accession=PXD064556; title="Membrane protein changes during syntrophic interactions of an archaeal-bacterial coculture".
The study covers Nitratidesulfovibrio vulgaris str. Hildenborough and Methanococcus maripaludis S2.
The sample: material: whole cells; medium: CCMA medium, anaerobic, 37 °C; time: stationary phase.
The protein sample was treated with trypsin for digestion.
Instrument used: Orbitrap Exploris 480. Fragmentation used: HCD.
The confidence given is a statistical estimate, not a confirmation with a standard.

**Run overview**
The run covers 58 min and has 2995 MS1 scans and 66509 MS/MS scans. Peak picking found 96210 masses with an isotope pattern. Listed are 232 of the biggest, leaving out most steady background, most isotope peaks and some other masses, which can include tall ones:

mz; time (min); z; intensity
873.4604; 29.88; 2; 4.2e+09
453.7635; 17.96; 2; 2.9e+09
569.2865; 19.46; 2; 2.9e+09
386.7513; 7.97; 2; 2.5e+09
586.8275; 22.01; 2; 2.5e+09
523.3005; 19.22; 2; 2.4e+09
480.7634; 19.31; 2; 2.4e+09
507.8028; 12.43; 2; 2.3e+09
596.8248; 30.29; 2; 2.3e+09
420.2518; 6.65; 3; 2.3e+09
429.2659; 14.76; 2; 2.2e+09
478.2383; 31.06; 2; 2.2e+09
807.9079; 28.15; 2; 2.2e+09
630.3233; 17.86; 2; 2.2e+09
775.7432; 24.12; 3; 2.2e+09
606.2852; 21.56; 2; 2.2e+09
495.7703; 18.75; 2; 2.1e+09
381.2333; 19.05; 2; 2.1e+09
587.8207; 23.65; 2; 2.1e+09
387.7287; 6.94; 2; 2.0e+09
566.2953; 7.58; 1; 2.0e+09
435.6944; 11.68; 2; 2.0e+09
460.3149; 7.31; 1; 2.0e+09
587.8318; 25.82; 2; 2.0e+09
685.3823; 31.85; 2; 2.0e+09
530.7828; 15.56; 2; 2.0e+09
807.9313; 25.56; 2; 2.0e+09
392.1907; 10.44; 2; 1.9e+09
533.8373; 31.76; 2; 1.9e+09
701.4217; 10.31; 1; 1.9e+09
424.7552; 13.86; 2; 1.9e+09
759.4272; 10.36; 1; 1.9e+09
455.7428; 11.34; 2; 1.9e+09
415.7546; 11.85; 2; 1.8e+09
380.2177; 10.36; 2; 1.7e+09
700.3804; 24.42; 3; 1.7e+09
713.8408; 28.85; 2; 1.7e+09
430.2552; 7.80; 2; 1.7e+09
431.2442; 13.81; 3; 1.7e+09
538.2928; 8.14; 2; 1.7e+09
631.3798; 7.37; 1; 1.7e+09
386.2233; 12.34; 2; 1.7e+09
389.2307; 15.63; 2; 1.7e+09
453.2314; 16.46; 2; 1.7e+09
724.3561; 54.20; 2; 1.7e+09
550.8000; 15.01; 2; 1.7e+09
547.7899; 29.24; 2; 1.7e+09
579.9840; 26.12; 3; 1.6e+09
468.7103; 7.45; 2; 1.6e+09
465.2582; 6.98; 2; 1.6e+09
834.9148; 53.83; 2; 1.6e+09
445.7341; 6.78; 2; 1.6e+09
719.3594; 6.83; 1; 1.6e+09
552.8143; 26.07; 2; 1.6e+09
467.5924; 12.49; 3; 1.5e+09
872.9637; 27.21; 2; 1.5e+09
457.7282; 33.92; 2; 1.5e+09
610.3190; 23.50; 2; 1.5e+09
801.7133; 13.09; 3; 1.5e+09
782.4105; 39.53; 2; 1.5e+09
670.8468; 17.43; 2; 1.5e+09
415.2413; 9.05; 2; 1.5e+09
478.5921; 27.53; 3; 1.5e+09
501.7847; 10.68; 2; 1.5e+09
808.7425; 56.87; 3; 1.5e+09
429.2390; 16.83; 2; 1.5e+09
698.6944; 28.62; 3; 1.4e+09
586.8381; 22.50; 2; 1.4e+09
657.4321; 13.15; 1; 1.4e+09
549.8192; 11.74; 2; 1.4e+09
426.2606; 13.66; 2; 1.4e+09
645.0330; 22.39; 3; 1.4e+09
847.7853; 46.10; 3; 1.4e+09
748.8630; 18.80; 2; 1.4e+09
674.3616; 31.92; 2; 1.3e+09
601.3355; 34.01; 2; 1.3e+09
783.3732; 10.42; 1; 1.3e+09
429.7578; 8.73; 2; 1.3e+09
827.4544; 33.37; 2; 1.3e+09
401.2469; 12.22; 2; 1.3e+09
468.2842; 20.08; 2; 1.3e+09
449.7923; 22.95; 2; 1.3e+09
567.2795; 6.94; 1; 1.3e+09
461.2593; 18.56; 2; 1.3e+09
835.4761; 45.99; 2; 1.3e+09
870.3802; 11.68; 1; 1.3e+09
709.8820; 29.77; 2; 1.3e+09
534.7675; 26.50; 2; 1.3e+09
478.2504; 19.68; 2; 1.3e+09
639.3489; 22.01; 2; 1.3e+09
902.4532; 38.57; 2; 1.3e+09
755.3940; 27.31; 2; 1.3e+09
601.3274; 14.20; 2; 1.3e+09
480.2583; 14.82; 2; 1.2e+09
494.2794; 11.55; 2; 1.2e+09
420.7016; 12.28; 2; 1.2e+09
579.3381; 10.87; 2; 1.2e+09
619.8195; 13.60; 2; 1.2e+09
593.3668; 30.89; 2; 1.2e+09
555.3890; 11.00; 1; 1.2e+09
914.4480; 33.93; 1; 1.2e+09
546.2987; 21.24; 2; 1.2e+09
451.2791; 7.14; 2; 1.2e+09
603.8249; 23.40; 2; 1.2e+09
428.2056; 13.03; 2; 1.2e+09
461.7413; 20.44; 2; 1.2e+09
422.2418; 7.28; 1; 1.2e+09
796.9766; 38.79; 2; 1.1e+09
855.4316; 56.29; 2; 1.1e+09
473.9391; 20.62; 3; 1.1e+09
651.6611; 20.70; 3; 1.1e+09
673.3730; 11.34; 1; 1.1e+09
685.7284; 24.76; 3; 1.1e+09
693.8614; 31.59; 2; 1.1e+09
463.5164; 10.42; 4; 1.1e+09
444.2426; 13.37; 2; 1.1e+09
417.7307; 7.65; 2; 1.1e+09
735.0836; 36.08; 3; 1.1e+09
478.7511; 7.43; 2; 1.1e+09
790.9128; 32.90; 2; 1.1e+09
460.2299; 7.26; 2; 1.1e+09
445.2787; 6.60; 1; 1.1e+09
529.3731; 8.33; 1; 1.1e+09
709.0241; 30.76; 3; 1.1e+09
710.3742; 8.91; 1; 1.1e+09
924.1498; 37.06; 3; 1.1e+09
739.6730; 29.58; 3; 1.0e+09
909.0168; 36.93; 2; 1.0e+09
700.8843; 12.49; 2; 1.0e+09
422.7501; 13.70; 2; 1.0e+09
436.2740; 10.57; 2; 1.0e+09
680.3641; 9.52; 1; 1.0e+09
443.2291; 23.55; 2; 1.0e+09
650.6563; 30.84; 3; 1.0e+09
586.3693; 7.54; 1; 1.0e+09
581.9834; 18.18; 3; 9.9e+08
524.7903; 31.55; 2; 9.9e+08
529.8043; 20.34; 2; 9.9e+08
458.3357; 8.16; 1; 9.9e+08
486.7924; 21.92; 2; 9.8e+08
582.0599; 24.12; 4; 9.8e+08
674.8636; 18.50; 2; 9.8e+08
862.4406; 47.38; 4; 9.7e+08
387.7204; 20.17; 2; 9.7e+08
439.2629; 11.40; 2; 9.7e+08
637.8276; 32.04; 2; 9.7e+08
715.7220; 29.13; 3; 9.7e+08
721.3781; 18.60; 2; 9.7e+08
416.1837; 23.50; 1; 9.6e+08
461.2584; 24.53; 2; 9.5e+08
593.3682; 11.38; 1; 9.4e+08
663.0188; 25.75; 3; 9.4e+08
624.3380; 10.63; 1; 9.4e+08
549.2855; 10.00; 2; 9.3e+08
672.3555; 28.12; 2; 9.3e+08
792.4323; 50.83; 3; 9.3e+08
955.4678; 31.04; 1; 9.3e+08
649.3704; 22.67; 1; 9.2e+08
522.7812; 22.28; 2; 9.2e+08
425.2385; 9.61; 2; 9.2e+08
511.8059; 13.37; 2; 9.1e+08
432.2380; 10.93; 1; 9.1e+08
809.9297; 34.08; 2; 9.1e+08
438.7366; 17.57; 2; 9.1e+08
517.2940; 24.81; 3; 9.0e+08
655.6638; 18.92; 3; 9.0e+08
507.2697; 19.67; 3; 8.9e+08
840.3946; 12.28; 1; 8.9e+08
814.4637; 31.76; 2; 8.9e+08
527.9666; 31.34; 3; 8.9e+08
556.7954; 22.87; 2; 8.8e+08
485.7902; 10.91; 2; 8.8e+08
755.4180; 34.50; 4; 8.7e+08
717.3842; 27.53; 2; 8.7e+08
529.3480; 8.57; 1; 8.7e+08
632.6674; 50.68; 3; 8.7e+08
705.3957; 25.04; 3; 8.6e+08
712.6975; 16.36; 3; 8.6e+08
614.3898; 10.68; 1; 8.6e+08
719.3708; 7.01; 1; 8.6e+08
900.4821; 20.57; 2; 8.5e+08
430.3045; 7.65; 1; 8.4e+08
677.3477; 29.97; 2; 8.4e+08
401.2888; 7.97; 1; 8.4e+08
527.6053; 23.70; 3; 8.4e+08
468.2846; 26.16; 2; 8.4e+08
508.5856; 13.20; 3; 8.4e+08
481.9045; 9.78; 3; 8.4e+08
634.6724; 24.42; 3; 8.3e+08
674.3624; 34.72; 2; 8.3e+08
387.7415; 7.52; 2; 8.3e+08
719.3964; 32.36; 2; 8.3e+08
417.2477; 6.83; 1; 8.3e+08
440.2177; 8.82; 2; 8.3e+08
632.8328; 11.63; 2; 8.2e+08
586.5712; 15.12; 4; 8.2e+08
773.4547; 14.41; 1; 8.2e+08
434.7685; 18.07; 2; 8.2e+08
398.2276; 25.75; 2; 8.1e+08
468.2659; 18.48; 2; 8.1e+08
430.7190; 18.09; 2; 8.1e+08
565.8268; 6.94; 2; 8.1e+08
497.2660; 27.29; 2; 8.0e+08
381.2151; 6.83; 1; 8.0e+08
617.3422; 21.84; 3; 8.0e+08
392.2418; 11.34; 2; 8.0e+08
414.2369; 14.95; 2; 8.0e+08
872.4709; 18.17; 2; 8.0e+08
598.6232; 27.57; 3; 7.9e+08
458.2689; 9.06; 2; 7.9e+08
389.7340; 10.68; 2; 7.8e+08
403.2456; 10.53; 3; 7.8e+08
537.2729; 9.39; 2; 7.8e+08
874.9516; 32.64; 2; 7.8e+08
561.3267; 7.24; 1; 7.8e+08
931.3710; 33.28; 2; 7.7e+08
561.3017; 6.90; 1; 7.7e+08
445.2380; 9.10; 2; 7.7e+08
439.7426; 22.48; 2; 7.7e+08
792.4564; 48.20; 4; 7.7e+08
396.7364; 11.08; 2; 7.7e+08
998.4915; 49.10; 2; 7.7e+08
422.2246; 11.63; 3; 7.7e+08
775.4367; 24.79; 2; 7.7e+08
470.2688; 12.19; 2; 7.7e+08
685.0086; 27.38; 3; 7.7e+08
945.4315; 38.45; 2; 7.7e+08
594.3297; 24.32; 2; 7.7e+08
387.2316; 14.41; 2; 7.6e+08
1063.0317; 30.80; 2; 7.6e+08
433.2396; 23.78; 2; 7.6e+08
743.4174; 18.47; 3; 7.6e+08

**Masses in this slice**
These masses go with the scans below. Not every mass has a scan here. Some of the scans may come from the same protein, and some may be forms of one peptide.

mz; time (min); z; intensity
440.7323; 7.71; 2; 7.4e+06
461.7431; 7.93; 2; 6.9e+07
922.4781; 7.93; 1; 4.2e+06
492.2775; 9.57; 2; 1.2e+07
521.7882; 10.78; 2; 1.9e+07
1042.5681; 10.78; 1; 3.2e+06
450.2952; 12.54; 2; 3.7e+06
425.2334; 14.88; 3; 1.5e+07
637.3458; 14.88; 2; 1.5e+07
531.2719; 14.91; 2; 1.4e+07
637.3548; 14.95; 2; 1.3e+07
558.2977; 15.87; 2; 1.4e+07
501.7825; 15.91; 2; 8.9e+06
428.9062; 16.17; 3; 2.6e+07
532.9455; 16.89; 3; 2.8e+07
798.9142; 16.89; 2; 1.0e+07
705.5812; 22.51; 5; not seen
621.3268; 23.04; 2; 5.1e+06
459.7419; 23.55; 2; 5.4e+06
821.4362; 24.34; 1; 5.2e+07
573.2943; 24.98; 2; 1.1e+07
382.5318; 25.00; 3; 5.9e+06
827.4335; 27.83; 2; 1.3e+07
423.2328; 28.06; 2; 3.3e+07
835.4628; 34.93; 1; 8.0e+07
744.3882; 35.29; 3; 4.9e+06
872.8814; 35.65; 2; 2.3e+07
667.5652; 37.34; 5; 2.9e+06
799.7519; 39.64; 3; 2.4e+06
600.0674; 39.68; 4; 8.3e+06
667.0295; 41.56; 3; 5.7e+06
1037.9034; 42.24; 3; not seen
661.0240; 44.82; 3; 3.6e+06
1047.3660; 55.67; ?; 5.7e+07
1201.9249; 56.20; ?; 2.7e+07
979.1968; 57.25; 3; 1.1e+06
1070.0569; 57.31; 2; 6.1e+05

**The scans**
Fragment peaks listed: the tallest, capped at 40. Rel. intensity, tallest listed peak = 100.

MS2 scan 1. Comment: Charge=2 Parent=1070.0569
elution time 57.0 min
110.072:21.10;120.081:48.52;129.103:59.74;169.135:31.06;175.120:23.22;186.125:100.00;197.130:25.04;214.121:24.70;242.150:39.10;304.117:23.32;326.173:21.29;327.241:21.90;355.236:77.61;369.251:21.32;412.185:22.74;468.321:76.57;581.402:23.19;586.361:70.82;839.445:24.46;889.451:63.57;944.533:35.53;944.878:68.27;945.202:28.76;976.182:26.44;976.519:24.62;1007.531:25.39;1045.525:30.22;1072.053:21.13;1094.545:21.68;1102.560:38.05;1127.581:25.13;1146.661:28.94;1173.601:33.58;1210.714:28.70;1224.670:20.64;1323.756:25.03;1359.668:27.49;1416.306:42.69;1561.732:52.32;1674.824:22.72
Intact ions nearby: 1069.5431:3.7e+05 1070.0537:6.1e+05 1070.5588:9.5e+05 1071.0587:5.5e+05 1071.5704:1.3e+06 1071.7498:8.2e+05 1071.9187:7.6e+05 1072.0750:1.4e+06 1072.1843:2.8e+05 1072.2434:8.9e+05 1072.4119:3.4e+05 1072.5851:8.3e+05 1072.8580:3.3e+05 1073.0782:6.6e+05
Interpreted peaks: no assignments
Interpretation: none found

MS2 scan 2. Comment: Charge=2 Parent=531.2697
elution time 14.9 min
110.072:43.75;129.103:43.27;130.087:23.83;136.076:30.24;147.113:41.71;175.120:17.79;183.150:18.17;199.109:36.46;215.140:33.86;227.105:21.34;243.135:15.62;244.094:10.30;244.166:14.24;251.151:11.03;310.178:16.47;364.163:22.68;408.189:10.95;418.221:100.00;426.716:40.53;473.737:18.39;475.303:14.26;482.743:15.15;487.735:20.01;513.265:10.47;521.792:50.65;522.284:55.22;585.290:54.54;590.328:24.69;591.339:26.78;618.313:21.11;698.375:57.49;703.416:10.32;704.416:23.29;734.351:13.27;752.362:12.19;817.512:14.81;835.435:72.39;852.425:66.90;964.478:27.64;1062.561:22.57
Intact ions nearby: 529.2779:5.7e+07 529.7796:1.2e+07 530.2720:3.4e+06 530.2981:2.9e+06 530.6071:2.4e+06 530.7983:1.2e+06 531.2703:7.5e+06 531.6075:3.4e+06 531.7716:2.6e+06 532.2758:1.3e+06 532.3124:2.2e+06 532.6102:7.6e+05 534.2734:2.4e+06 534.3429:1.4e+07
Interpreted peaks:
mz,ion
418.221,y7²⁺
835.435,y7
698.375,y6
585.290,y5
110.072,Imm-H
129.103,y1-H2O
147.113,y1
199.109,a2
136.076,Imm-Y
964.478,y8
130.087,y1-NH3
364.163,b3
227.105,b2
473.737,y8-H2O²⁺
310.178,y2
482.743,y8²⁺
734.351,b7-H2O
752.362,b7
251.151,int HL
Interpretation: PEHLSSTYK (confident)
Source protein: HIT family protein (DVU_1652, Q72BI4, Nitratidesulfovibrio vulgaris)

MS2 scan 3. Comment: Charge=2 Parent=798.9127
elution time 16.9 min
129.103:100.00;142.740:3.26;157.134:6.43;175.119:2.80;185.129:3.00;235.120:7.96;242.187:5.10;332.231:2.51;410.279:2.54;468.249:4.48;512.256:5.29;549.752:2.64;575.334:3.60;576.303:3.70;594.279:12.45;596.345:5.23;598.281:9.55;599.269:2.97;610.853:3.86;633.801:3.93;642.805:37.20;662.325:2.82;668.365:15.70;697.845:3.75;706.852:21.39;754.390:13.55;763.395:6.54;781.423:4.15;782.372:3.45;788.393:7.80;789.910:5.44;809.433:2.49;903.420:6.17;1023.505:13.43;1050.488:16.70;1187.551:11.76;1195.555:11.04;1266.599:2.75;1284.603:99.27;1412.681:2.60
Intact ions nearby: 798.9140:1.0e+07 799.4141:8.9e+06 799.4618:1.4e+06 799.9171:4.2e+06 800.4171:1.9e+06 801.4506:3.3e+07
Interpreted peaks:
mz,ion
1284.603,y12
642.805,y12²⁺
706.852,y13²⁺
1050.488,y10
668.365,b12²⁺
754.390,b14²⁺
594.279,y11²⁺
1187.551,y11
235.120,int PH
788.393,y8
763.395,y14²⁺
157.134,a2
903.420,y9
789.910,precursor-H2O²⁺
242.187,int LK
633.801,y12-H2O²⁺
610.853,b11²⁺
697.845,y13-H2O²⁺
575.334,b10²⁺
185.129,b2
1266.599,y12-H2O
410.279,b4
809.433,b7
Interpretation: ALKPHFDRLAADGDA (confident)
Source protein: HIT family protein (DVU_1652, Q72BI4, Nitratidesulfovibrio vulgaris)

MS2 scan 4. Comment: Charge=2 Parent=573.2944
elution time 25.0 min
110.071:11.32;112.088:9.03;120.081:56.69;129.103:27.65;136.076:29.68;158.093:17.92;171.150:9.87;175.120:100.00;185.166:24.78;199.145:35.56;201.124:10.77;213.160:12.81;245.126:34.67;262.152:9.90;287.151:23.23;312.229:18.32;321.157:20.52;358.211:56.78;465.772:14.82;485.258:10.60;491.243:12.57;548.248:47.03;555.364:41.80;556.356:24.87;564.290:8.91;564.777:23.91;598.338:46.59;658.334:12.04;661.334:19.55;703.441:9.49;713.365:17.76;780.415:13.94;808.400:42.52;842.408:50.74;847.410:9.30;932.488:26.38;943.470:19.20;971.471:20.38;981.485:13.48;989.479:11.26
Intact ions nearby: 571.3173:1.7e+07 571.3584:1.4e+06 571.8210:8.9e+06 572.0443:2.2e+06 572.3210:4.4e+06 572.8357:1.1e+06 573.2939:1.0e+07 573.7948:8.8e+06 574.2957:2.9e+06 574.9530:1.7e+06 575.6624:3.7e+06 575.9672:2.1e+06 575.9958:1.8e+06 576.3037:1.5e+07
Interpreted peaks:
mz,ion
175.120,y1
120.081,Imm-F
842.408,y6
548.248,b4
598.338,y4
808.400,b6
136.076,Imm-Y
564.777,precursor-NH3²⁺
287.151,b2-NH3
321.157,y2-NH3
971.471,b7
661.334,b5
943.470,a7
158.093,y1-NH3
713.365,y5
981.485,y7-NH3
491.243,y7-NH3²⁺
485.258,y3
112.088,Imm-R-NH3
564.290,precursor-H2O²⁺
Interpretation: FREDLFYR (confident)
Source protein: Transcriptional regulatory protein zraR (DVU_3381, Q725P3, Nitratidesulfovibrio vulgaris)

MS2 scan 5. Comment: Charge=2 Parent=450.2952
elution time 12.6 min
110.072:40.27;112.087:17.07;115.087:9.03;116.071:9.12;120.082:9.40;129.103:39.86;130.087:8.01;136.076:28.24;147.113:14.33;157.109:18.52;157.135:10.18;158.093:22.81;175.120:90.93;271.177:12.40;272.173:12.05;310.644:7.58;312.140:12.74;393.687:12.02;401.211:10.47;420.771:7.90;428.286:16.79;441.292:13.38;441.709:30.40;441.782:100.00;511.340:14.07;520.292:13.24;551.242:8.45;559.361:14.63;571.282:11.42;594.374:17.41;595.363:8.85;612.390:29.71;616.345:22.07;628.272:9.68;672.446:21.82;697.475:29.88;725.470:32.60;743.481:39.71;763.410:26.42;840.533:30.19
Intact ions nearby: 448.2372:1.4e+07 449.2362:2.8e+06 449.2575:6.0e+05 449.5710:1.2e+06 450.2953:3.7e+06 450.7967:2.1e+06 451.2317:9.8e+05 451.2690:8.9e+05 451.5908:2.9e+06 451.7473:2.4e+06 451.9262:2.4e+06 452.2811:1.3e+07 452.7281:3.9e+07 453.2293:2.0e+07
Interpreted peaks:
mz,ion
441.782,precursor-NH3²⁺
175.120,y1
743.481,y7
725.470,b7
697.475,a7
612.390,b6
158.093,y1-NH3
672.446,y6
157.109,y1-H2O
594.374,b6-H2O
112.087,Imm-R-NH3
559.361,y5
511.340,b5
441.292,precursor-H2O²⁺
271.177,y2-NH3
595.363,b6-NH3
Interpretation: RAIVATLR (confident)
Source protein: Transcriptional regulatory protein zraR (DVU_3381, Q725P3, Nitratidesulfovibrio vulgaris)

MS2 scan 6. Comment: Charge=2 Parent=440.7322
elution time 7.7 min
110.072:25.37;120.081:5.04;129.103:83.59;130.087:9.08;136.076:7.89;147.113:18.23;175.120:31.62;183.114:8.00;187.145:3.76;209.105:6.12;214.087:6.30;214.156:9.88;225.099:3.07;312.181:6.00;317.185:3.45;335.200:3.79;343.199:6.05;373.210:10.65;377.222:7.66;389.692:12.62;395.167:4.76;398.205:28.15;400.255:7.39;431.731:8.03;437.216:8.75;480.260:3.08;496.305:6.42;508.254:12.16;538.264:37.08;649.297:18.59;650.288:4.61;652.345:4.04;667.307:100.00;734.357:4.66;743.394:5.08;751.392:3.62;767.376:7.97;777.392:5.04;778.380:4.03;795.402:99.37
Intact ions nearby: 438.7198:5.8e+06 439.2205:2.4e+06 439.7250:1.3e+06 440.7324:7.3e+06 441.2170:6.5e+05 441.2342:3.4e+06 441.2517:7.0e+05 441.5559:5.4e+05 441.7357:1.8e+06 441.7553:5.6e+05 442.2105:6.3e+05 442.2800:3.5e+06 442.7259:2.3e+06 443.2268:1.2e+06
Interpreted peaks:
mz,ion
129.103,y1-H2O
110.072,Imm-H
147.113,y1
508.254,b5
373.210,y3
130.087,y1-NH3
431.731,precursor-H2O²⁺
209.105,b2
743.394,y7
395.167,b4
734.357,b7
480.260,a5
Interpretation: HADALPEK (fairly confident)
Source protein: Uracil-DNA glycosylase (ung, Q72F22, Nitratidesulfovibrio vulgaris)

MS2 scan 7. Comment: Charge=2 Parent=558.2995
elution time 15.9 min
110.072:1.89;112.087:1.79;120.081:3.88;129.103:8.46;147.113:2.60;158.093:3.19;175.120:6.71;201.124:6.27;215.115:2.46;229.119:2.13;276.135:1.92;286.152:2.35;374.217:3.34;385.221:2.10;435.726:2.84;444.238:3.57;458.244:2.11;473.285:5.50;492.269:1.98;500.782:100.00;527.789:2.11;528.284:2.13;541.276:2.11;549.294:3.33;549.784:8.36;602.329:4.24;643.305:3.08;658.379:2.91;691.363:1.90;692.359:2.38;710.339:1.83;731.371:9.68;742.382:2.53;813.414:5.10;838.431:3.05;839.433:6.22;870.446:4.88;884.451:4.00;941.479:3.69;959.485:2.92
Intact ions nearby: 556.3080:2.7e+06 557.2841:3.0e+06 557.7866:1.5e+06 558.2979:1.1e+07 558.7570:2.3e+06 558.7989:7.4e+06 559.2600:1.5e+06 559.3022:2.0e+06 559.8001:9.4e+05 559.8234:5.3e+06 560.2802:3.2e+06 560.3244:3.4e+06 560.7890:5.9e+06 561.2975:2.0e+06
Interpreted peaks:
mz,ion
500.782,y9²⁺
731.371,y7
549.784,precursor-NH3²⁺
175.120,y1
201.124,a2
473.285,y5
813.414,b7
870.446,y8-NH3
602.329,y6
884.451,b8
941.479,b9
444.238,y8²⁺
374.217,y4
549.294,precursor-H2O²⁺
158.093,y1-NH3
643.305,b5
435.726,y8-NH3²⁺
742.382,b6
215.115,y2-NH3
286.152,y3-NH3
229.119,b2
385.221,b3
492.269,y9-NH3²⁺
112.087,Imm-R-NH3
Interpretation: DLREEVAAGR (confident)
Source protein: Transcriptional regulatory protein zraR (DVU_3381, Q725P3, Nitratidesulfovibrio vulgaris)

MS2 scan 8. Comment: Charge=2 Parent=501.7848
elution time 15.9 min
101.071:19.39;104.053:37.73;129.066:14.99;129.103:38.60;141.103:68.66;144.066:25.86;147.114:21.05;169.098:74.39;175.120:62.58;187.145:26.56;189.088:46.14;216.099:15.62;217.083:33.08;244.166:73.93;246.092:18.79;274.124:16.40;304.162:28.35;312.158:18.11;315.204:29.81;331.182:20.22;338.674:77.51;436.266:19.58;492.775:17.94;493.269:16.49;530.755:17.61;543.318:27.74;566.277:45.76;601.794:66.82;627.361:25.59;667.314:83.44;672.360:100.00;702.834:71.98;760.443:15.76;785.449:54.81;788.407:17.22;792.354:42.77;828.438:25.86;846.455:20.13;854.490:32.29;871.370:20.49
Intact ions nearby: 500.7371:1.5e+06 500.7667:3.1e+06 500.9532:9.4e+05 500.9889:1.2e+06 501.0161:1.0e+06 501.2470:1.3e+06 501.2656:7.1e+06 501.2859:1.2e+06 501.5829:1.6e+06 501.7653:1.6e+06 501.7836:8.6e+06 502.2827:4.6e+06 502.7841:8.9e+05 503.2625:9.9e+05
Interpreted peaks:
mz,ion
175.120,y1
104.053,Imm-M
854.490,y8-NH3
828.438,b8
627.361,y5-NH3
436.266,y8²⁺
246.092,b3
492.775,precursor-H2O²⁺
493.269,precursor-NH3²⁺
Interpretation: MGGIEALRR (fairly confident)
Source protein: Transcriptional regulatory protein zraR (DVU_3381, Q725P3, Nitratidesulfovibrio vulgaris)

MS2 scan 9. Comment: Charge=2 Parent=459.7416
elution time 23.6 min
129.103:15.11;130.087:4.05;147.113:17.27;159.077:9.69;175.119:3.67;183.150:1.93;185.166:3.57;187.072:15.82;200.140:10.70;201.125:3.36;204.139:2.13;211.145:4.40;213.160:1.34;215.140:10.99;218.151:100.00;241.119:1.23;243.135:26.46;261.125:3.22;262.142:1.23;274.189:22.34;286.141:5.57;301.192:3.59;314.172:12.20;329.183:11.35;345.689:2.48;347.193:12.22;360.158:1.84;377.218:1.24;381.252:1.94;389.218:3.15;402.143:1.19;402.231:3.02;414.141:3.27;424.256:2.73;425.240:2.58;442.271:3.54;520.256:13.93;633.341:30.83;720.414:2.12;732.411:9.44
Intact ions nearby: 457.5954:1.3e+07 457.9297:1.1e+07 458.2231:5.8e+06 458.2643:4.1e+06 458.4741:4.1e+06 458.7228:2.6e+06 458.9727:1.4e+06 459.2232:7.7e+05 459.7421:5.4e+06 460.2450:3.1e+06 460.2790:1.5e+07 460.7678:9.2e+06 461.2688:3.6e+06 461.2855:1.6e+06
Interpreted peaks:
mz,ion
633.341,y5
274.189,y2
187.072,b2
520.256,y4
159.077,a2
732.411,y6
286.141,b3
175.119,y1
389.218,y3
402.231,y7²⁺
360.158,int LMD
Interpretation: DAVLMDVR (confident)
Source protein: Transcriptional regulatory protein zraR (DVU_3381, Q725P3, Nitratidesulfovibrio vulgaris)

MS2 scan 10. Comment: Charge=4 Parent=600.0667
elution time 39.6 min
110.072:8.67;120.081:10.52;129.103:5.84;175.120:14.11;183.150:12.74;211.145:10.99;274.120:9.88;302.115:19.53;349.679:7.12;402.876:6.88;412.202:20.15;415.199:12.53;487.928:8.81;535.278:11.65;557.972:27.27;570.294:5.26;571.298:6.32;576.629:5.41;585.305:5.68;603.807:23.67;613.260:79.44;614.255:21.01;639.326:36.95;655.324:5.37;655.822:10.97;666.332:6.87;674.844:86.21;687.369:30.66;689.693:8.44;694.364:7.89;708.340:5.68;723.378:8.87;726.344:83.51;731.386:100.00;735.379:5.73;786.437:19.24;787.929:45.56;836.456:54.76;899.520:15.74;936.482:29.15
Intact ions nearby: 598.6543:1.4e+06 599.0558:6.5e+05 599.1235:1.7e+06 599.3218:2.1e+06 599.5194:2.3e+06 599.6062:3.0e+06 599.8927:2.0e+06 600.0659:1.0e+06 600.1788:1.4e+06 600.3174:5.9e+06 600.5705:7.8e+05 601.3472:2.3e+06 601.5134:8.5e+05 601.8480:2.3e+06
Interpreted peaks:
mz,ion
731.386,y12²⁺
674.844,y11²⁺
726.344,b6
613.260,b5
836.456,y14²⁺
787.929,y13²⁺
639.326,y10²⁺
936.482,b8
557.972,y14³⁺
603.807,y9²⁺
412.202,b7²⁺
175.120,y1
183.150,int IP-CO
535.278,y8²⁺
211.145,int IP
120.081,Imm-F
487.928,y12³⁺
110.072,Imm-H
694.364,y5
402.876,y9³⁺
666.332,y11-NH3²⁺
708.340,b6-H2O
Interpretation: ERPDDIPLLAAHFLDRYAER (confident)
Source protein: Transcriptional regulatory protein zraR (DVU_3381, Q725P3, Nitratidesulfovibrio vulgaris)

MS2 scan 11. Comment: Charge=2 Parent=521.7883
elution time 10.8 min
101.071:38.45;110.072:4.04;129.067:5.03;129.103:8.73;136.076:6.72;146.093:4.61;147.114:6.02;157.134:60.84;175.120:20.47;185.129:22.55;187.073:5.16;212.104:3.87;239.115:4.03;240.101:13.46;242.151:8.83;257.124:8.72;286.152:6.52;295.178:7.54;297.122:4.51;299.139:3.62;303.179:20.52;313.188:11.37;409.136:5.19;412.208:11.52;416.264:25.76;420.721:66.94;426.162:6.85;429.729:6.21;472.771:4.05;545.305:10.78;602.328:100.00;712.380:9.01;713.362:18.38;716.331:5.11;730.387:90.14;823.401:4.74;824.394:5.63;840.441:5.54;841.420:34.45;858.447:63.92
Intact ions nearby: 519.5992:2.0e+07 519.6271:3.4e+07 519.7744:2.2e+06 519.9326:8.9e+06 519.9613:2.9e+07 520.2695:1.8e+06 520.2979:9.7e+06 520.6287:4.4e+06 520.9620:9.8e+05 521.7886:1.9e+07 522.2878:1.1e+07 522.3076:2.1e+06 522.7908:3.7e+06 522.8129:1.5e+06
Interpreted peaks:
mz,ion
602.328,y5
730.387,y6
420.721,y7-H2O²⁺
858.447,y7
157.134,a2
101.071,Imm-Q
841.420,y7-NH3
416.264,y3
185.129,b2
303.179,y2
175.120,y1
713.362,y6-NH3
313.188,b3
545.305,y4
712.380,y6-H2O
242.151,int LQ
257.124,int QQ
295.178,b3-H2O
286.152,y2-NH3
429.729,y7²⁺
840.441,y7-H2O
187.073,int GE
Interpretation: ALQQGEIQR (confident)
Source protein: Transcriptional regulatory protein zraR (DVU_3381, Q725P3, Nitratidesulfovibrio vulgaris)

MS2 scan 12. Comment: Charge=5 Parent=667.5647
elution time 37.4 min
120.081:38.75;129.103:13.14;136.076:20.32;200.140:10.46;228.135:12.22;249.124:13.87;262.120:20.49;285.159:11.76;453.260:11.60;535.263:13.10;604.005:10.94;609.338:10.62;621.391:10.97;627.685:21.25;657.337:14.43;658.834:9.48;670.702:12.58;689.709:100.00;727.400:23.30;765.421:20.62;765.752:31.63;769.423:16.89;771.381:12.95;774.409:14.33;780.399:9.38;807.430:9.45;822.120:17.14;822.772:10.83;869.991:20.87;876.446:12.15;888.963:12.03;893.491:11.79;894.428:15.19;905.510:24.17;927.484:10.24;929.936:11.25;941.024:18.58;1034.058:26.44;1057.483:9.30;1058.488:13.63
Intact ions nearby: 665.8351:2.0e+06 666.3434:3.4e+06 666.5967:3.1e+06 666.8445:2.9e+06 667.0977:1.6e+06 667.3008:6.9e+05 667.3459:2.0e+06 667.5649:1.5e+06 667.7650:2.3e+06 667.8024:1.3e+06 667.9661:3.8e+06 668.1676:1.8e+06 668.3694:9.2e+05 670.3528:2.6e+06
Interpreted peaks:
mz,ion
689.709,y19³⁺
120.081,Imm-F
765.752,y21³⁺+i
1034.058,y19²⁺
905.510,y7
727.400,y20³⁺
627.685,y17³⁺
869.991,y15²⁺
765.421,y21³⁺
262.120,b2
941.024,y17²⁺
822.120,y23³⁺
657.337,b6
771.381,b7
670.702,y18³⁺
228.135,int IN
285.159,int GIN
453.260,y7²⁺
621.391,y5
604.005,y16³⁺
609.338,int PQGINV
200.140,int IN-CO
927.484,b9
Interpretation: FNPQGINVGLNLGEAAGAGIREHLHFHLVPR (fairly confident)
Source protein: HIT family protein (DVU_1652, Q72BI4, Nitratidesulfovibrio vulgaris)

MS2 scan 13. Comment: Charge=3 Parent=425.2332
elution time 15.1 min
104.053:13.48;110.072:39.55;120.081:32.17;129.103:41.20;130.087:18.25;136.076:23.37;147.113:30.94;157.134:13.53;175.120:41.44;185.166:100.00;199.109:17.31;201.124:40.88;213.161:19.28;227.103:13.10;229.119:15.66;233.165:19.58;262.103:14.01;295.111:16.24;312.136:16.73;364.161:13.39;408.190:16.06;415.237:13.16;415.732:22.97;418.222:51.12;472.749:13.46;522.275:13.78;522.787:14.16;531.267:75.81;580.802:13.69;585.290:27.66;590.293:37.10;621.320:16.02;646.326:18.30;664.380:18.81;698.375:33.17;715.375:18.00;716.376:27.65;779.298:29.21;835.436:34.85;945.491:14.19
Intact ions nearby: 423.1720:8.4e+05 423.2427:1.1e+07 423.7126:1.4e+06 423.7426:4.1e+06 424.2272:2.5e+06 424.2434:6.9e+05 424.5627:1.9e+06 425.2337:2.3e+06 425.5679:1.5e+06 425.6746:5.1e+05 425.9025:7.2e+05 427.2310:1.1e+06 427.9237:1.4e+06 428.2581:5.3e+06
Relative to scan 2, this peptide measures about 212.15 Da heavier. The peaks in common include scan 2's y1, y5, y6, y7 and y7²⁺.
Interpreted peaks:
mz,ion
185.166,a2
531.267,y9²⁺
418.222,y7²⁺
129.103,y1-H2O
201.124,int LS
110.072,Imm-H
835.436,y7
698.375,y6
147.113,y1
585.290,y5
136.076,Imm-Y
213.161,b2
130.087,y1-NH3
199.109,int PE-CO
364.161,int PEH
227.103,int PE
Interpretation: VIPEHLSSTYK (confident)
Source protein: HIT family protein (DVU_1652, Q72BI4, Nitratidesulfovibrio vulgaris)

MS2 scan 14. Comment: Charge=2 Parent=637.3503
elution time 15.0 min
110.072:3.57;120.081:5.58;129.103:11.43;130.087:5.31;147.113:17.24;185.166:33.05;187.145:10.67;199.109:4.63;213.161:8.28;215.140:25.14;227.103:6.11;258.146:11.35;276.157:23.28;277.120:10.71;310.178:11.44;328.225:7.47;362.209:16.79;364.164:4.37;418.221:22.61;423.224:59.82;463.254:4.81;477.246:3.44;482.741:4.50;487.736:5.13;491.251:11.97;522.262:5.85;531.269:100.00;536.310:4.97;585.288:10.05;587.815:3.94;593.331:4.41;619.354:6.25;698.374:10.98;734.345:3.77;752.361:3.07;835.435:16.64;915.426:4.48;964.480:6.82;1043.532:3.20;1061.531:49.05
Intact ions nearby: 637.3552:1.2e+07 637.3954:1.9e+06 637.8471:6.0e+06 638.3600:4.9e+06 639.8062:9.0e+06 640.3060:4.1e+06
The same neutral mass as scan 13, in a different charge state and at about the same time. The peaks in common include scan 13's b2, y1, y5, y6, y7, y7²⁺ and y9²⁺.
Interpreted peaks:
mz,ion
531.269,y9²⁺
1061.531,y9
185.166,a2
418.221,y7²⁺
147.113,y1
835.435,y7
310.178,y2
129.103,y1-H2O
698.374,y6
585.288,y5
213.161,b2
964.480,y8
227.103,int PE
522.262,y9-H2O²⁺
130.087,y1-NH3
199.109,int PE-CO
482.741,y8²⁺
364.164,int PEH
587.815,y10²⁺
110.072,Imm-H
477.246,int IPEH
Interpretation: VIPEHLSSTYK (confident)
Source protein: HIT family protein (DVU_1652, Q72BI4, Nitratidesulfovibrio vulgaris)

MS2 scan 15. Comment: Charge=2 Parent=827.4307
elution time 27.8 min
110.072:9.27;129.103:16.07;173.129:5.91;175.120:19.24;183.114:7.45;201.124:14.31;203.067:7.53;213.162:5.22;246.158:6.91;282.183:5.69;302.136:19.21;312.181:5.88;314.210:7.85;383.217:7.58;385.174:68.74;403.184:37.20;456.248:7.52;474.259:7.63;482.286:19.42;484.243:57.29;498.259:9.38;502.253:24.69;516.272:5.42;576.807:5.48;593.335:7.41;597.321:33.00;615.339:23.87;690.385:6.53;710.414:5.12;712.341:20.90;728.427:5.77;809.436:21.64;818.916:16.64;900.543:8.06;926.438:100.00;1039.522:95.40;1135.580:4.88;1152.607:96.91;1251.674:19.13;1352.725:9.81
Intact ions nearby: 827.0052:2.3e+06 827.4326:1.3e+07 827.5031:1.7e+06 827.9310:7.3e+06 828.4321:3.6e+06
Interpreted peaks:
mz,ion
926.438,y8
1152.607,y10
1039.522,y9
385.174,b4-H2O
484.243,b5-H2O
403.184,b4
502.253,b5
615.339,b6
712.341,y6
482.286,y4
175.120,y1
302.136,b3
1251.674,y11
818.916,precursor-NH3²⁺
201.124,int VT
1352.725,y12
110.072,Imm-H
314.210,int TVL
474.259,a5
383.217,y3
203.067,b2
183.114,int VT-H2O
173.129,int VT-CO
312.181,y2
728.427,b7
576.807,y10²⁺
213.162,int VL
710.414,b7-H2O
1135.580,y10-NH3
Interpretation: SDVTVLIVDDDVAHR (confident)
Source protein: Transcriptional regulatory protein zraR (DVU_3381, Q725P3, Nitratidesulfovibrio vulgaris)

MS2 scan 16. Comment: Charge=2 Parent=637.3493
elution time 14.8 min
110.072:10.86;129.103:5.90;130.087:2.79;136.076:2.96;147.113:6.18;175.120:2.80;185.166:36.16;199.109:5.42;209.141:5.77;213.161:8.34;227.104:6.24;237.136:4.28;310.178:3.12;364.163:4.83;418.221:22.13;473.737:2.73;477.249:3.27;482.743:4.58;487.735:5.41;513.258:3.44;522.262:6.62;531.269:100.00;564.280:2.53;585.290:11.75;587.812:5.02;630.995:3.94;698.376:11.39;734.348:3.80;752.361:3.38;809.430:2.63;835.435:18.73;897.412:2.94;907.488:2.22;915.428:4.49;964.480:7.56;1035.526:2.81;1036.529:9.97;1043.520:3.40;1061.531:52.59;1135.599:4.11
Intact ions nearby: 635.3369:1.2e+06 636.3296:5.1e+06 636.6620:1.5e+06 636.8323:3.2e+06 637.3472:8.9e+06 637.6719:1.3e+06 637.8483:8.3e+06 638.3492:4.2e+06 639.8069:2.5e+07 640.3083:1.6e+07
Same precursor as scan 14 and at about the same time. Shared peaks include scan 14's y6, y7, y7²⁺, y8, y8²⁺, y9, y9²⁺ and y10²⁺.
Interpreted peaks:
mz,ion
531.269,y9²⁺
1061.531,y9
185.166,a2
418.221,y7²⁺
835.435,y7
585.290,y5
698.376,y6
110.072,Imm-H
213.161,b2
964.480,y8
522.262,y9-H2O²⁺
227.104,int PE
147.113,y1
129.103,y1-H2O
199.109,int PE-CO
587.812,y10²⁺
364.163,int PEH
482.743,y8²⁺
1043.520,y9-H2O
477.249,int IPEH
310.178,y2
136.076,Imm-Y
130.087,y1-NH3
473.737,y8-H2O²⁺
564.280,int PEHLS
Interpretation: VIPEHLSSTYK (confident)
Source protein: HIT family protein (DVU_1652, Q72BI4, Nitratidesulfovibrio vulgaris)

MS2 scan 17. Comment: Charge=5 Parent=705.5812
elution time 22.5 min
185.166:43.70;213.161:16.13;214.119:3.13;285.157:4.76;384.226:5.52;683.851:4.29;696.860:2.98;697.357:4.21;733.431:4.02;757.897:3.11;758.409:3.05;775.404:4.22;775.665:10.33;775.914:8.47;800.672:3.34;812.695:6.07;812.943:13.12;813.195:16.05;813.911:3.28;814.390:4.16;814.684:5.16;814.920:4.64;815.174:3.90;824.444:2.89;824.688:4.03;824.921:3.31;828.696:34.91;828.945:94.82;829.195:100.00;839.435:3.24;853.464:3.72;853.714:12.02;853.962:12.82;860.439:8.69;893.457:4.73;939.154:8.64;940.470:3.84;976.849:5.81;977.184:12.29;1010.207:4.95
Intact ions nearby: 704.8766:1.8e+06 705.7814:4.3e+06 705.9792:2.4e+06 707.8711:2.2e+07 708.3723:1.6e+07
Interpreted peaks: no assignments
Interpretation: no confident match

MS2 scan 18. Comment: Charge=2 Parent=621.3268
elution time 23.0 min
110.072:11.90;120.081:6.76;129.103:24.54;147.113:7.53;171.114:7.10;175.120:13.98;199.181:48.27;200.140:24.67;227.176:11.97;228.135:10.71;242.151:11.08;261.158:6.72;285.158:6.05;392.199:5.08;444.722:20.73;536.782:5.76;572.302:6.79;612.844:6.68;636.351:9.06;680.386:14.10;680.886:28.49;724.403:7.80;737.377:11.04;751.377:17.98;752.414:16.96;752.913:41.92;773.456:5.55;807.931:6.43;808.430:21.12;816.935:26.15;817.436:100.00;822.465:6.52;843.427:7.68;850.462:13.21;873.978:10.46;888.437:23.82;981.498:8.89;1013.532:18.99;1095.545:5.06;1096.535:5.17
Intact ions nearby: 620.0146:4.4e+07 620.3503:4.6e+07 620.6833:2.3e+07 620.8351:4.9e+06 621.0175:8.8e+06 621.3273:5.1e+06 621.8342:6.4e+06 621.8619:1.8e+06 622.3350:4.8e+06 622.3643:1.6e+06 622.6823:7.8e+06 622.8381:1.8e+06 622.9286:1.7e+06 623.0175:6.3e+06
Interpreted peaks:
mz,ion
129.103,y1-H2O
850.462,b7
737.377,b6
981.498,b8
147.113,y1
120.081,Imm-F
261.158,y2
822.465,a7
392.199,y3
1095.545,b9
Interpretation: GRYNFVIMNK (fairly confident)
Source protein: HIT family protein (DVU_1652, Q72BI4, Nitratidesulfovibrio vulgaris)

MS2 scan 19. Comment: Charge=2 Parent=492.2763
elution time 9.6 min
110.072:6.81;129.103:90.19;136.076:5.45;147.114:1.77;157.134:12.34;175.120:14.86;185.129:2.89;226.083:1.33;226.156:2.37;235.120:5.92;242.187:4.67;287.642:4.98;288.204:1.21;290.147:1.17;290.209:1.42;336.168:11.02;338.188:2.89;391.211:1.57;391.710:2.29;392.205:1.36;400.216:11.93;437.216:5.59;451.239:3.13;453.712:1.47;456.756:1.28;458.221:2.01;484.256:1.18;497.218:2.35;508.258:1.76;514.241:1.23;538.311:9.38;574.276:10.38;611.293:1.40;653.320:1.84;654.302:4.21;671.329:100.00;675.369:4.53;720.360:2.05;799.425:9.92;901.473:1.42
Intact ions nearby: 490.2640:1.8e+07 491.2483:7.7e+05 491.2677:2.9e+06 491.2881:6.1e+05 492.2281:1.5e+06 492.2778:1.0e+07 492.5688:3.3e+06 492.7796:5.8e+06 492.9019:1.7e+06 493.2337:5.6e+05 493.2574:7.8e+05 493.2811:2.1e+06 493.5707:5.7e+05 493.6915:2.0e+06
Against scan 3, this peptide measures about 613.27 Da lighter. Recurring here: that scan's b2. Shifted by that mass, divided by the ion's charge: that scan's y8 to 175.120 (y1 here), y9 to 290.147 (y2 here), y10 to 437.216 (y3 here), y11 to 574.276 (y4 here), y11²⁺ to 287.642 (y4²⁺ here).
Interpreted peaks:
mz,ion
671.329,y5
175.120,y1
157.134,a2
400.216,y6²⁺
336.168,y5²⁺
574.276,y4
799.425,y6
110.072,Imm-H
235.120,int PH
437.216,y3
287.642,y4²⁺
242.187,int LK
654.302,y5-NH3
185.129,b2
226.156,int KP
497.218,int PHFD
653.320,y5-H2O
391.211,y6-H2O²⁺
456.756,y7²⁺
290.147,y2
Interpretation: ALKPHFDR (confident)
Source protein: HIT family protein (DVU_1652, Q72BI4, Nitratidesulfovibrio vulgaris)

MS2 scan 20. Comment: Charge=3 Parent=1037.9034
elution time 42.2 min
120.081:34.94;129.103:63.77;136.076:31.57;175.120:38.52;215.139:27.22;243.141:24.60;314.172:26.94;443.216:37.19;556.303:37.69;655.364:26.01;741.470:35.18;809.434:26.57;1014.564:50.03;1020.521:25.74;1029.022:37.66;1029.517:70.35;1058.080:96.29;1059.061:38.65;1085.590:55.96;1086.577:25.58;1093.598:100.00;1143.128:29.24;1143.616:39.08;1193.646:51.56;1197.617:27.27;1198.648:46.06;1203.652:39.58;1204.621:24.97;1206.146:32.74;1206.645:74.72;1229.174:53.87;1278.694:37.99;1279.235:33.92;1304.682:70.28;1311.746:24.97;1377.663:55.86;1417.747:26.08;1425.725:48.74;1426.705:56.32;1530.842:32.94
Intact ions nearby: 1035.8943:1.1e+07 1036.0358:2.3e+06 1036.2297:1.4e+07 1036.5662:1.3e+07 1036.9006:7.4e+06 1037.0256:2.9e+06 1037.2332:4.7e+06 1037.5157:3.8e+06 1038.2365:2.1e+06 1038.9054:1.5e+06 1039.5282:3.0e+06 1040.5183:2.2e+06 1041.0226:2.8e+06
Interpreted peaks:
mz,ion
1093.598,y22²⁺
1058.080,y21²⁺
1304.682,y13
1229.174,y25²⁺
1193.646,y24²⁺
1203.652,y12
175.120,y1
1278.694,y26²⁺
556.303,b5
443.216,b4
1530.842,y15
1143.128,y23²⁺
215.139,a2
314.172,b3
809.434,b8-H2O
1417.747,y14
655.364,b6
Interpretation: ELAELVATVAPSEATVLITGESGTGKELVAR (fairly confident)
Source protein: Transcriptional regulatory protein zraR (DVU_3381, Q725P3, Nitratidesulfovibrio vulgaris)

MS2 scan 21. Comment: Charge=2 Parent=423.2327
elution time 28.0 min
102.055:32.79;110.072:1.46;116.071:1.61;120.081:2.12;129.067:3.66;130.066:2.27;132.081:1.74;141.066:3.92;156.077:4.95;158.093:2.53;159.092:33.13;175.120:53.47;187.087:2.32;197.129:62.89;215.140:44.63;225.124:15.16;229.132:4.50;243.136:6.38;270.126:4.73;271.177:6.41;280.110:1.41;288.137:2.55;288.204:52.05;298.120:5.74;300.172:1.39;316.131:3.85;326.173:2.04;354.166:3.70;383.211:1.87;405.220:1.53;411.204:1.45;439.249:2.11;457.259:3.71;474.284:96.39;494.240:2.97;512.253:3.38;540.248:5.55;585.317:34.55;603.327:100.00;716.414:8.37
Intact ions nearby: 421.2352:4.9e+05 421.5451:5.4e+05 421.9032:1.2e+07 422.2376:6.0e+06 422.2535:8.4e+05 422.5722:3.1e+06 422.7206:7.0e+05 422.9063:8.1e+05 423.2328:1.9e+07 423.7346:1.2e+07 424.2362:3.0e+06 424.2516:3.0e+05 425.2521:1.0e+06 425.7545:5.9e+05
Interpreted peaks:
mz,ion
603.327,y5
175.120,y1
288.204,y2
215.140,a2
585.317,y5-H2O
102.055,a1
225.124,b2-H2O
716.414,y6
271.177,y2-NH3
243.136,b2
540.248,b5-H2O
158.093,y1-NH3
Interpretation: ELPMSLR (leaning)
Source protein: Transcriptional regulatory protein zraR (DVU_3381, Q725P3, Nitratidesulfovibrio vulgaris), if the peptide is right

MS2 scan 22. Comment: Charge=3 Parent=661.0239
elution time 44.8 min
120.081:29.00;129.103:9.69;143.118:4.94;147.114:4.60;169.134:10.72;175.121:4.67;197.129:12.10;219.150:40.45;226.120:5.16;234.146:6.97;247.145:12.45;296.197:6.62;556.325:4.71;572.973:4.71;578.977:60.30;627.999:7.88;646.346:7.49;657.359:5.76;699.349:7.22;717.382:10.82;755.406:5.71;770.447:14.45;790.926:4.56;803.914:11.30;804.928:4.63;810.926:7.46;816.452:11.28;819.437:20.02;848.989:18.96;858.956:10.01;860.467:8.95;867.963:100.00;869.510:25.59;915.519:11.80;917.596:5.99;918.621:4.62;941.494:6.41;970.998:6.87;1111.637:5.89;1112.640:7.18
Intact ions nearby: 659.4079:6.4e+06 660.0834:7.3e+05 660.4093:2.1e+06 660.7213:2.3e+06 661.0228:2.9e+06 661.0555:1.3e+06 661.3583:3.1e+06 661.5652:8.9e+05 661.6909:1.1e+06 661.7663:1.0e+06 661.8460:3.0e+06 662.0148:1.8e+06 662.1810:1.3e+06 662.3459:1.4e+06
Interpreted peaks: no assignments
Interpretation: not identified

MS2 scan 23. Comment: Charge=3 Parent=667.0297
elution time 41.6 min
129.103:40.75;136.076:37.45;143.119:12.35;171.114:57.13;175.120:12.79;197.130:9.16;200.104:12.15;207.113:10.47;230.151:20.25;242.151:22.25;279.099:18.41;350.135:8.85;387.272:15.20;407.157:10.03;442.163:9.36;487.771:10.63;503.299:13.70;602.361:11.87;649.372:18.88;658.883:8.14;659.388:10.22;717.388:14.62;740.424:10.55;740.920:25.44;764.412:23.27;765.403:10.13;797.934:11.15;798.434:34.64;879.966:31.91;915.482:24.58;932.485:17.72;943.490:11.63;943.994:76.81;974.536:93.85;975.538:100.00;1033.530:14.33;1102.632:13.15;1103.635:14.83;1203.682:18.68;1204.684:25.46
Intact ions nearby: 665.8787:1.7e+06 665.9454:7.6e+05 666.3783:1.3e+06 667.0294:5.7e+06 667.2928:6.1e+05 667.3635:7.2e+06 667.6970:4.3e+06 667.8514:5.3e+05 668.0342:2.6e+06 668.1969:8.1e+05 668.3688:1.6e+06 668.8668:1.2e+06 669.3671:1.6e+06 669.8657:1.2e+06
Interpreted peaks:
mz,ion
975.538,y8+i
974.536,y8
171.114,b2
136.076,Imm-Y
1204.684,y10+i
242.151,b3
649.372,y5
1203.682,y10
387.272,y3
1103.635,y9+i
1102.632,y9
175.120,y1
143.119,a2
943.490,y16²⁺
797.934,y13²⁺
487.771,y8²⁺
740.424,y12²⁺
659.388,y11²⁺+i
407.157,int GAYD
442.163,int YDY
350.135,int AYD
658.883,y11²⁺
Interpretation: LGAYDYLTKPLDFDVLR (confident)
Source protein: Transcriptional regulatory protein zraR (DVU_3381, Q725P3, Nitratidesulfovibrio vulgaris)

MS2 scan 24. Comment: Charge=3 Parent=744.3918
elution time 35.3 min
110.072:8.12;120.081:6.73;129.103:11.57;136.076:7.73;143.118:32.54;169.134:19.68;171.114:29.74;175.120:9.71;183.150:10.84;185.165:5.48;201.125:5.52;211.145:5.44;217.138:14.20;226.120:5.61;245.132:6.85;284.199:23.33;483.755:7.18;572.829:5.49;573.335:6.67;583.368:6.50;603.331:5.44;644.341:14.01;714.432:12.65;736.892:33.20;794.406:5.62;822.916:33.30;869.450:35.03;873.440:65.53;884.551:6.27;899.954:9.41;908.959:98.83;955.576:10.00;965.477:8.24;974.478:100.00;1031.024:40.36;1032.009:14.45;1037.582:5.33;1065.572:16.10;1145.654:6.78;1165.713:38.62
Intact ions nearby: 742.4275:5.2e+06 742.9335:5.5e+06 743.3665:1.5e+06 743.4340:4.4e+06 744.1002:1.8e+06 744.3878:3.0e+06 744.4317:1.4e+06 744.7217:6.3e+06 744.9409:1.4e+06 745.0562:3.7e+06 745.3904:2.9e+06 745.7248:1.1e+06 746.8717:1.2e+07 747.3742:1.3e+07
Interpreted peaks:
mz,ion
974.478,y17²⁺
908.959,y16²⁺
873.440,y15²⁺
1031.024,y18²⁺
822.916,y14²⁺
736.892,y12²⁺
143.118,a2
171.114,b2
284.199,b3
644.341,b7
183.150,int LP-CO
175.120,y1
899.954,y16-H2O²⁺
965.477,y17-H2O²⁺
245.132,y4-NH3²⁺
794.406,y13²⁺
201.125,int SL
211.145,int LP
603.331,y5
Interpretation: AVIMATGDWVGERELPMSLR (fairly confident)
Source protein: Transcriptional regulatory protein zraR (DVU_3381, Q725P3, Nitratidesulfovibrio vulgaris)
Apparently also in the isolation window: RTVAESPQPVPIAAVGQLLQR (3+), giving y6 714.432, b8 869.450, y9 955.576, b10 1065.572, y11 1165.713

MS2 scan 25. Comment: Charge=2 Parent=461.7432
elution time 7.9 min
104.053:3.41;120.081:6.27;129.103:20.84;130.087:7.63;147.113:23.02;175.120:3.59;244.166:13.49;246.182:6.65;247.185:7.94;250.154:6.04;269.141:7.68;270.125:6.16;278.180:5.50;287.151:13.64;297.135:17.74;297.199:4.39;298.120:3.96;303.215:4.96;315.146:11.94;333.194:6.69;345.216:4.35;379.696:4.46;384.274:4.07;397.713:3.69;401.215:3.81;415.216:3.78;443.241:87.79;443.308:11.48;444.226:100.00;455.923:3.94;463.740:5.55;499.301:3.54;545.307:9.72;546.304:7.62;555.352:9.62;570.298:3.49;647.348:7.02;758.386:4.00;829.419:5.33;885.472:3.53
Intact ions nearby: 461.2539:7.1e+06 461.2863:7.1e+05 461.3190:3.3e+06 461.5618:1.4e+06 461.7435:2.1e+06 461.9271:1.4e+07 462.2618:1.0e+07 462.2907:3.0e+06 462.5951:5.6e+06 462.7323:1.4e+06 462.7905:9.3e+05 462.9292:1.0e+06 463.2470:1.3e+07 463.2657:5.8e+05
Interpreted peaks:
mz,ion
546.304,y5
647.348,y6
120.081,Imm-F
303.215,y2
401.215,y3-NH3
397.713,y7²⁺
175.120,y1
Interpretation: GAFTGADKR (fairly confident)
Source protein: Transcriptional regulatory protein zraR (DVU_3381, Q725P3, Nitratidesulfovibrio vulgaris)

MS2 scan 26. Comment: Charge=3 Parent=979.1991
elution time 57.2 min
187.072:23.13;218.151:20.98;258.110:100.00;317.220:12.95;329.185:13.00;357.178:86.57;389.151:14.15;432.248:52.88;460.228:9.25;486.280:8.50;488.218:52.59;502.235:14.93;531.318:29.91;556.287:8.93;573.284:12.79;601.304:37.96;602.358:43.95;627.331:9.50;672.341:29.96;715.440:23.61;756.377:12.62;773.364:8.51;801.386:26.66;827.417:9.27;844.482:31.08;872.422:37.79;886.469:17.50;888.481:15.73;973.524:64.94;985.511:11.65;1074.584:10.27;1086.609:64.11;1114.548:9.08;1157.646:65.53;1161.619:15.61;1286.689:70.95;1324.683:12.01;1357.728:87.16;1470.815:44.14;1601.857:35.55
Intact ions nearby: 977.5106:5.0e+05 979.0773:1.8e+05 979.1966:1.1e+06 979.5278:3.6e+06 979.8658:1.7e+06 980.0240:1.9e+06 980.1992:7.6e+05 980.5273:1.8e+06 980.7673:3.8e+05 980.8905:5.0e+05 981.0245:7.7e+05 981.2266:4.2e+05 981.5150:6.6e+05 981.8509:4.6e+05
Interpreted peaks:
mz,ion
973.524,precursor-NH3³⁺
601.304,b5-H2O
886.469,b8
888.481,y8
1161.619,y11
1324.683,y12
1074.584,y10
Interpretation: IVEYNPAVPVLIMTAYSSVETAVEALR (tentative)
Source protein: Transcriptional regulatory protein zraR (DVU_3381, Q725P3, Nitratidesulfovibrio vulgaris), if the peptide is right
Apparently also in the isolation window: DAAVMLAEALEEIAVDVAK (2+), giving b2 187.072, y2 218.151, b3 258.110, y3 317.220, b4 357.178, y4 432.248, b5 488.218, y5 531.318, y6 602.358, b7 672.341, y7 715.440, b8 801.386, y8 844.482, b9 872.422, b10 985.511, y10 1086.609, b11 1114.548, y11 1157.646, y12 1286.689, y13 1357.728, y14 1470.815, y15 1601.857

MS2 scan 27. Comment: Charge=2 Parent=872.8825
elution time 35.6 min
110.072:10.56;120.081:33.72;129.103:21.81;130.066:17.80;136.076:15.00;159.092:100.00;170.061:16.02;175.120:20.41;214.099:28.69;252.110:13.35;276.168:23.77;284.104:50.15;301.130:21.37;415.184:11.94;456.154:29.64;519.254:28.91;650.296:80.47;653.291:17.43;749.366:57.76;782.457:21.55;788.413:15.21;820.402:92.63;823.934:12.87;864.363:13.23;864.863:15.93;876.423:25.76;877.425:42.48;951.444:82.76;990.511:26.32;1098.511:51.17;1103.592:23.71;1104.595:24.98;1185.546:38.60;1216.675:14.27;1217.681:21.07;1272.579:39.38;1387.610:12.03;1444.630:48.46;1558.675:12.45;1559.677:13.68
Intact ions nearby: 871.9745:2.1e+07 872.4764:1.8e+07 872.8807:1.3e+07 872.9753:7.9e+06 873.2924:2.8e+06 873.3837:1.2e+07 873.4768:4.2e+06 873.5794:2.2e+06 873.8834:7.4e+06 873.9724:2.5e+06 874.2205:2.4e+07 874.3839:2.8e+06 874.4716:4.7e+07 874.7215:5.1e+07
Interpreted peaks:
mz,ion
159.092,Imm-W
820.402,y7
951.444,y8
650.296,y5
749.366,y6
1098.511,y9
284.104,b2-NH3
1444.630,y13
1272.579,y11
1185.546,y10
120.081,Imm-F
456.154,b4-NH3
519.254,y4
276.168,y2
301.130,b2
175.120,y1
864.863,precursor-NH3²⁺+i
1559.677,y14+i
864.363,precursor-NH3²⁺
1558.675,y14
1387.610,y12
Interpretation: WNGDSSFMAVMNETR (confident)
Source protein: HIT family protein (DVU_1652, Q72BI4, Nitratidesulfovibrio vulgaris)

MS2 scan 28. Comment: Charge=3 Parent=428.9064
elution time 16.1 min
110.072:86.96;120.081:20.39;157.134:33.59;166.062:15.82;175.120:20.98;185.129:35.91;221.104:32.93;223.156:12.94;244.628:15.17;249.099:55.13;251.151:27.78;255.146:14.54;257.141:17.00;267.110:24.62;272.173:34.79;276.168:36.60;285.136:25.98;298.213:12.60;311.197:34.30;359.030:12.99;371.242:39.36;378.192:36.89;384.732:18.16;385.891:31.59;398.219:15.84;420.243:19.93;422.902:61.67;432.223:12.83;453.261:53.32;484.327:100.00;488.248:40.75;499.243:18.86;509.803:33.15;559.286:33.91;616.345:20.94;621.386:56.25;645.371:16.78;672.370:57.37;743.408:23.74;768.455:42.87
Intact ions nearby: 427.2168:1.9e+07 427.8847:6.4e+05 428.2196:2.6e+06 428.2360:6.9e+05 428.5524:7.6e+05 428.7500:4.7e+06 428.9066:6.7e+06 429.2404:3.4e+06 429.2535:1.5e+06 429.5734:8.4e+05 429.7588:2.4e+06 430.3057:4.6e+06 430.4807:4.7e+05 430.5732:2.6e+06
Interpreted peaks:
mz,ion
484.327,y4
110.072,Imm-H
422.902,precursor-H2O³⁺
621.386,y5
249.099,b2-H2O
453.261,y7²⁺
768.455,y6
371.242,y3
272.173,y2
311.197,y5²⁺
509.803,y8²⁺
385.891,y9³⁺
251.151,int HL
285.136,int HF
267.110,b2
175.120,y1
120.081,Imm-F
499.243,b4-H2O
384.732,y6²⁺
257.141,int HF-CO
398.219,int LHF
255.146,y2-NH3
223.156,int HL-CO
Interpretation: EHLHFHLVPR (confident)
Source protein: HIT family protein (DVU_1652, Q72BI4, Nitratidesulfovibrio vulgaris)
Apparently also in the isolation window: LALAPDTR (2+), giving b2 185.129, y2 276.168, b3 298.213, y4 488.248, y5 559.286, y6 672.370, y7 743.408

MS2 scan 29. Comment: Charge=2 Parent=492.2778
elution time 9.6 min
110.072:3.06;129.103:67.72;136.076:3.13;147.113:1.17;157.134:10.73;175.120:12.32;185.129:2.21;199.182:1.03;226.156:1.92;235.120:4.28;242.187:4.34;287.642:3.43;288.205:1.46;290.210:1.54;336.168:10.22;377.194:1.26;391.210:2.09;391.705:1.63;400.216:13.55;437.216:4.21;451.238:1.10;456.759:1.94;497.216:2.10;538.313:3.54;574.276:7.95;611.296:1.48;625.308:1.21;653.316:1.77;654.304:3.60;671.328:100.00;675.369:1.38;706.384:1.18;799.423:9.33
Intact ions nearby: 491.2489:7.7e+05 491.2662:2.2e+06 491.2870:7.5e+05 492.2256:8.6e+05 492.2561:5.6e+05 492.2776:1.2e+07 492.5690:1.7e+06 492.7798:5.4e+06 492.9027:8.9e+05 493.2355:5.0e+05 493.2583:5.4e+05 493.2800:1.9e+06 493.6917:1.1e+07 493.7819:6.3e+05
The same precursor as scan 19 and at about the same time. Recurring here: scan 19's y3, y4, y4²⁺, y5, y5²⁺, y6, y6²⁺ and y7²⁺.
Interpreted peaks:
mz,ion
671.328,y5
400.216,y6²⁺
175.120,y1
157.134,a2
336.168,y5²⁺
799.423,y6
574.276,y4
242.187,int LK
235.120,int PH
437.216,y3
654.304,y5-NH3
287.642,y4²⁺
110.072,Imm-H
185.129,b2
497.216,int PHFD
391.210,y6-H2O²⁺
456.759,y7²⁺
226.156,int KP
653.316,y5-H2O
391.705,y6-NH3²⁺
Interpretation: ALKPHFDR (confident)
Source protein: HIT family protein (DVU_1652, Q72BI4, Nitratidesulfovibrio vulgaris)

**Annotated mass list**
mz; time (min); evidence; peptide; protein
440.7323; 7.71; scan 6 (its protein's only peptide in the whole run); HADALPEK; ung (rests on one peptide)
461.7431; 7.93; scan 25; GAFTGADKR; Transcriptional regulatory protein zraR (Q725P3)
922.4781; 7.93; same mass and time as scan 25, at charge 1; GAFTGADKR; Transcriptional regulatory protein zraR (Q725P3)
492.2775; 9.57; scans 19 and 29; ALKPHFDR; HIT family protein (Q72BI4)
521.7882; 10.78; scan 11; ALQQGEIQR; Transcriptional regulatory protein zraR (Q725P3)
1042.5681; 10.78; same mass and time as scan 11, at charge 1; ALQQGEIQR; Transcriptional regulatory protein zraR (Q725P3)
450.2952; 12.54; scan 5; RAIVATLR; Transcriptional regulatory protein zraR (Q725P3)
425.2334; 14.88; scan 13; VIPEHLSSTYK; HIT family protein (Q72BI4)
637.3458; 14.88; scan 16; VIPEHLSSTYK; HIT family protein (Q72BI4)
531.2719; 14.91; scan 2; PEHLSSTYK; HIT family protein (Q72BI4)
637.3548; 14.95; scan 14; VIPEHLSSTYK; HIT family protein (Q72BI4)
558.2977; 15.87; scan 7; DLREEVAAGR; Transcriptional regulatory protein zraR (Q725P3)
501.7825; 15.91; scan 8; MGGIEALRR; Transcriptional regulatory protein zraR (Q725P3)
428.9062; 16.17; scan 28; EHLHFHLVPR; HIT family protein (Q72BI4)
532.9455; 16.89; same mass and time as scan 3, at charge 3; ALKPHFDRLAADGDA; HIT family protein (Q72BI4)
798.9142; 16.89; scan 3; ALKPHFDRLAADGDA; HIT family protein (Q72BI4)
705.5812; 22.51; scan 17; unknown; -
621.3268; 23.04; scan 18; GRYNFVIMNK; HIT family protein (Q72BI4)
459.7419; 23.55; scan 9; DAVLMDVR; Transcriptional regulatory protein zraR (Q725P3)
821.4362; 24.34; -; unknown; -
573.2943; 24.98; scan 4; FREDLFYR; Transcriptional regulatory protein zraR (Q725P3)
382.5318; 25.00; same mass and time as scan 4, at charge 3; FREDLFYR; Transcriptional regulatory protein zraR (Q725P3)
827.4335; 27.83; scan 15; SDVTVLIVDDDVAHR; Transcriptional regulatory protein zraR (Q725P3)
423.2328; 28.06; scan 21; ELPMSLR (uncertain); Transcriptional regulatory protein zraR (Q725P3), if the peptide is right
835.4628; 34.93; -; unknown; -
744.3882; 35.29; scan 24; AVIMATGDWVGERELPMSLR; Transcriptional regulatory protein zraR (Q725P3)
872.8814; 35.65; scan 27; WNGDSSFMAVMNETR; HIT family protein (Q72BI4)
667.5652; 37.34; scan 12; FNPQGINVGLNLGEAAGAGIREHLHFHLVPR; HIT family protein (Q72BI4)
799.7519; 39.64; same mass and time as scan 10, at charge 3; ERPDDIPLLAAHFLDRYAER; Transcriptional regulatory protein zraR (Q725P3)
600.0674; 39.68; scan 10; ERPDDIPLLAAHFLDRYAER; Transcriptional regulatory protein zraR (Q725P3)
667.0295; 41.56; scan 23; LGAYDYLTKPLDFDVLR; Transcriptional regulatory protein zraR (Q725P3)
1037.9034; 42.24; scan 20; ELAELVATVAPSEATVLITGESGTGKELVAR; Transcriptional regulatory protein zraR (Q725P3)
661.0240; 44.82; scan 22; unknown; -
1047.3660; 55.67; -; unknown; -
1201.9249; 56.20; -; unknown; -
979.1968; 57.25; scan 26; IVEYNPAVPVLIMTAYSSVETAVEALR (uncertain); Transcriptional regulatory protein zraR (Q725P3), if the peptide is right
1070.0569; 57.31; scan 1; unknown; -

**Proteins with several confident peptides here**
- Scans 2, 3, 12, 13, 14, 16, 18, 19, 27, 28 and 29: 8 peptides of HIT family protein (DVU_1652, Q72BI4, Nitratidesulfovibrio vulgaris). These scans cover residues 49-58 and 103-174 of its 174 residues.
- Scans 4, 5, 7, 8, 9, 10, 11, 15, 20, 23, 24 and 25: 12 peptides of Transcriptional regulatory protein zraR (DVU_3381, Q725P3, Nitratidesulfovibrio vulgaris). These scans cover residues 2-16, 49-56, 60-68, 96-112, 153-183, 219-227, 259-267, 287-304, 317-336, 371-390 and 422-429 of its 459 residues. Scans 21 and 26 may belong here too.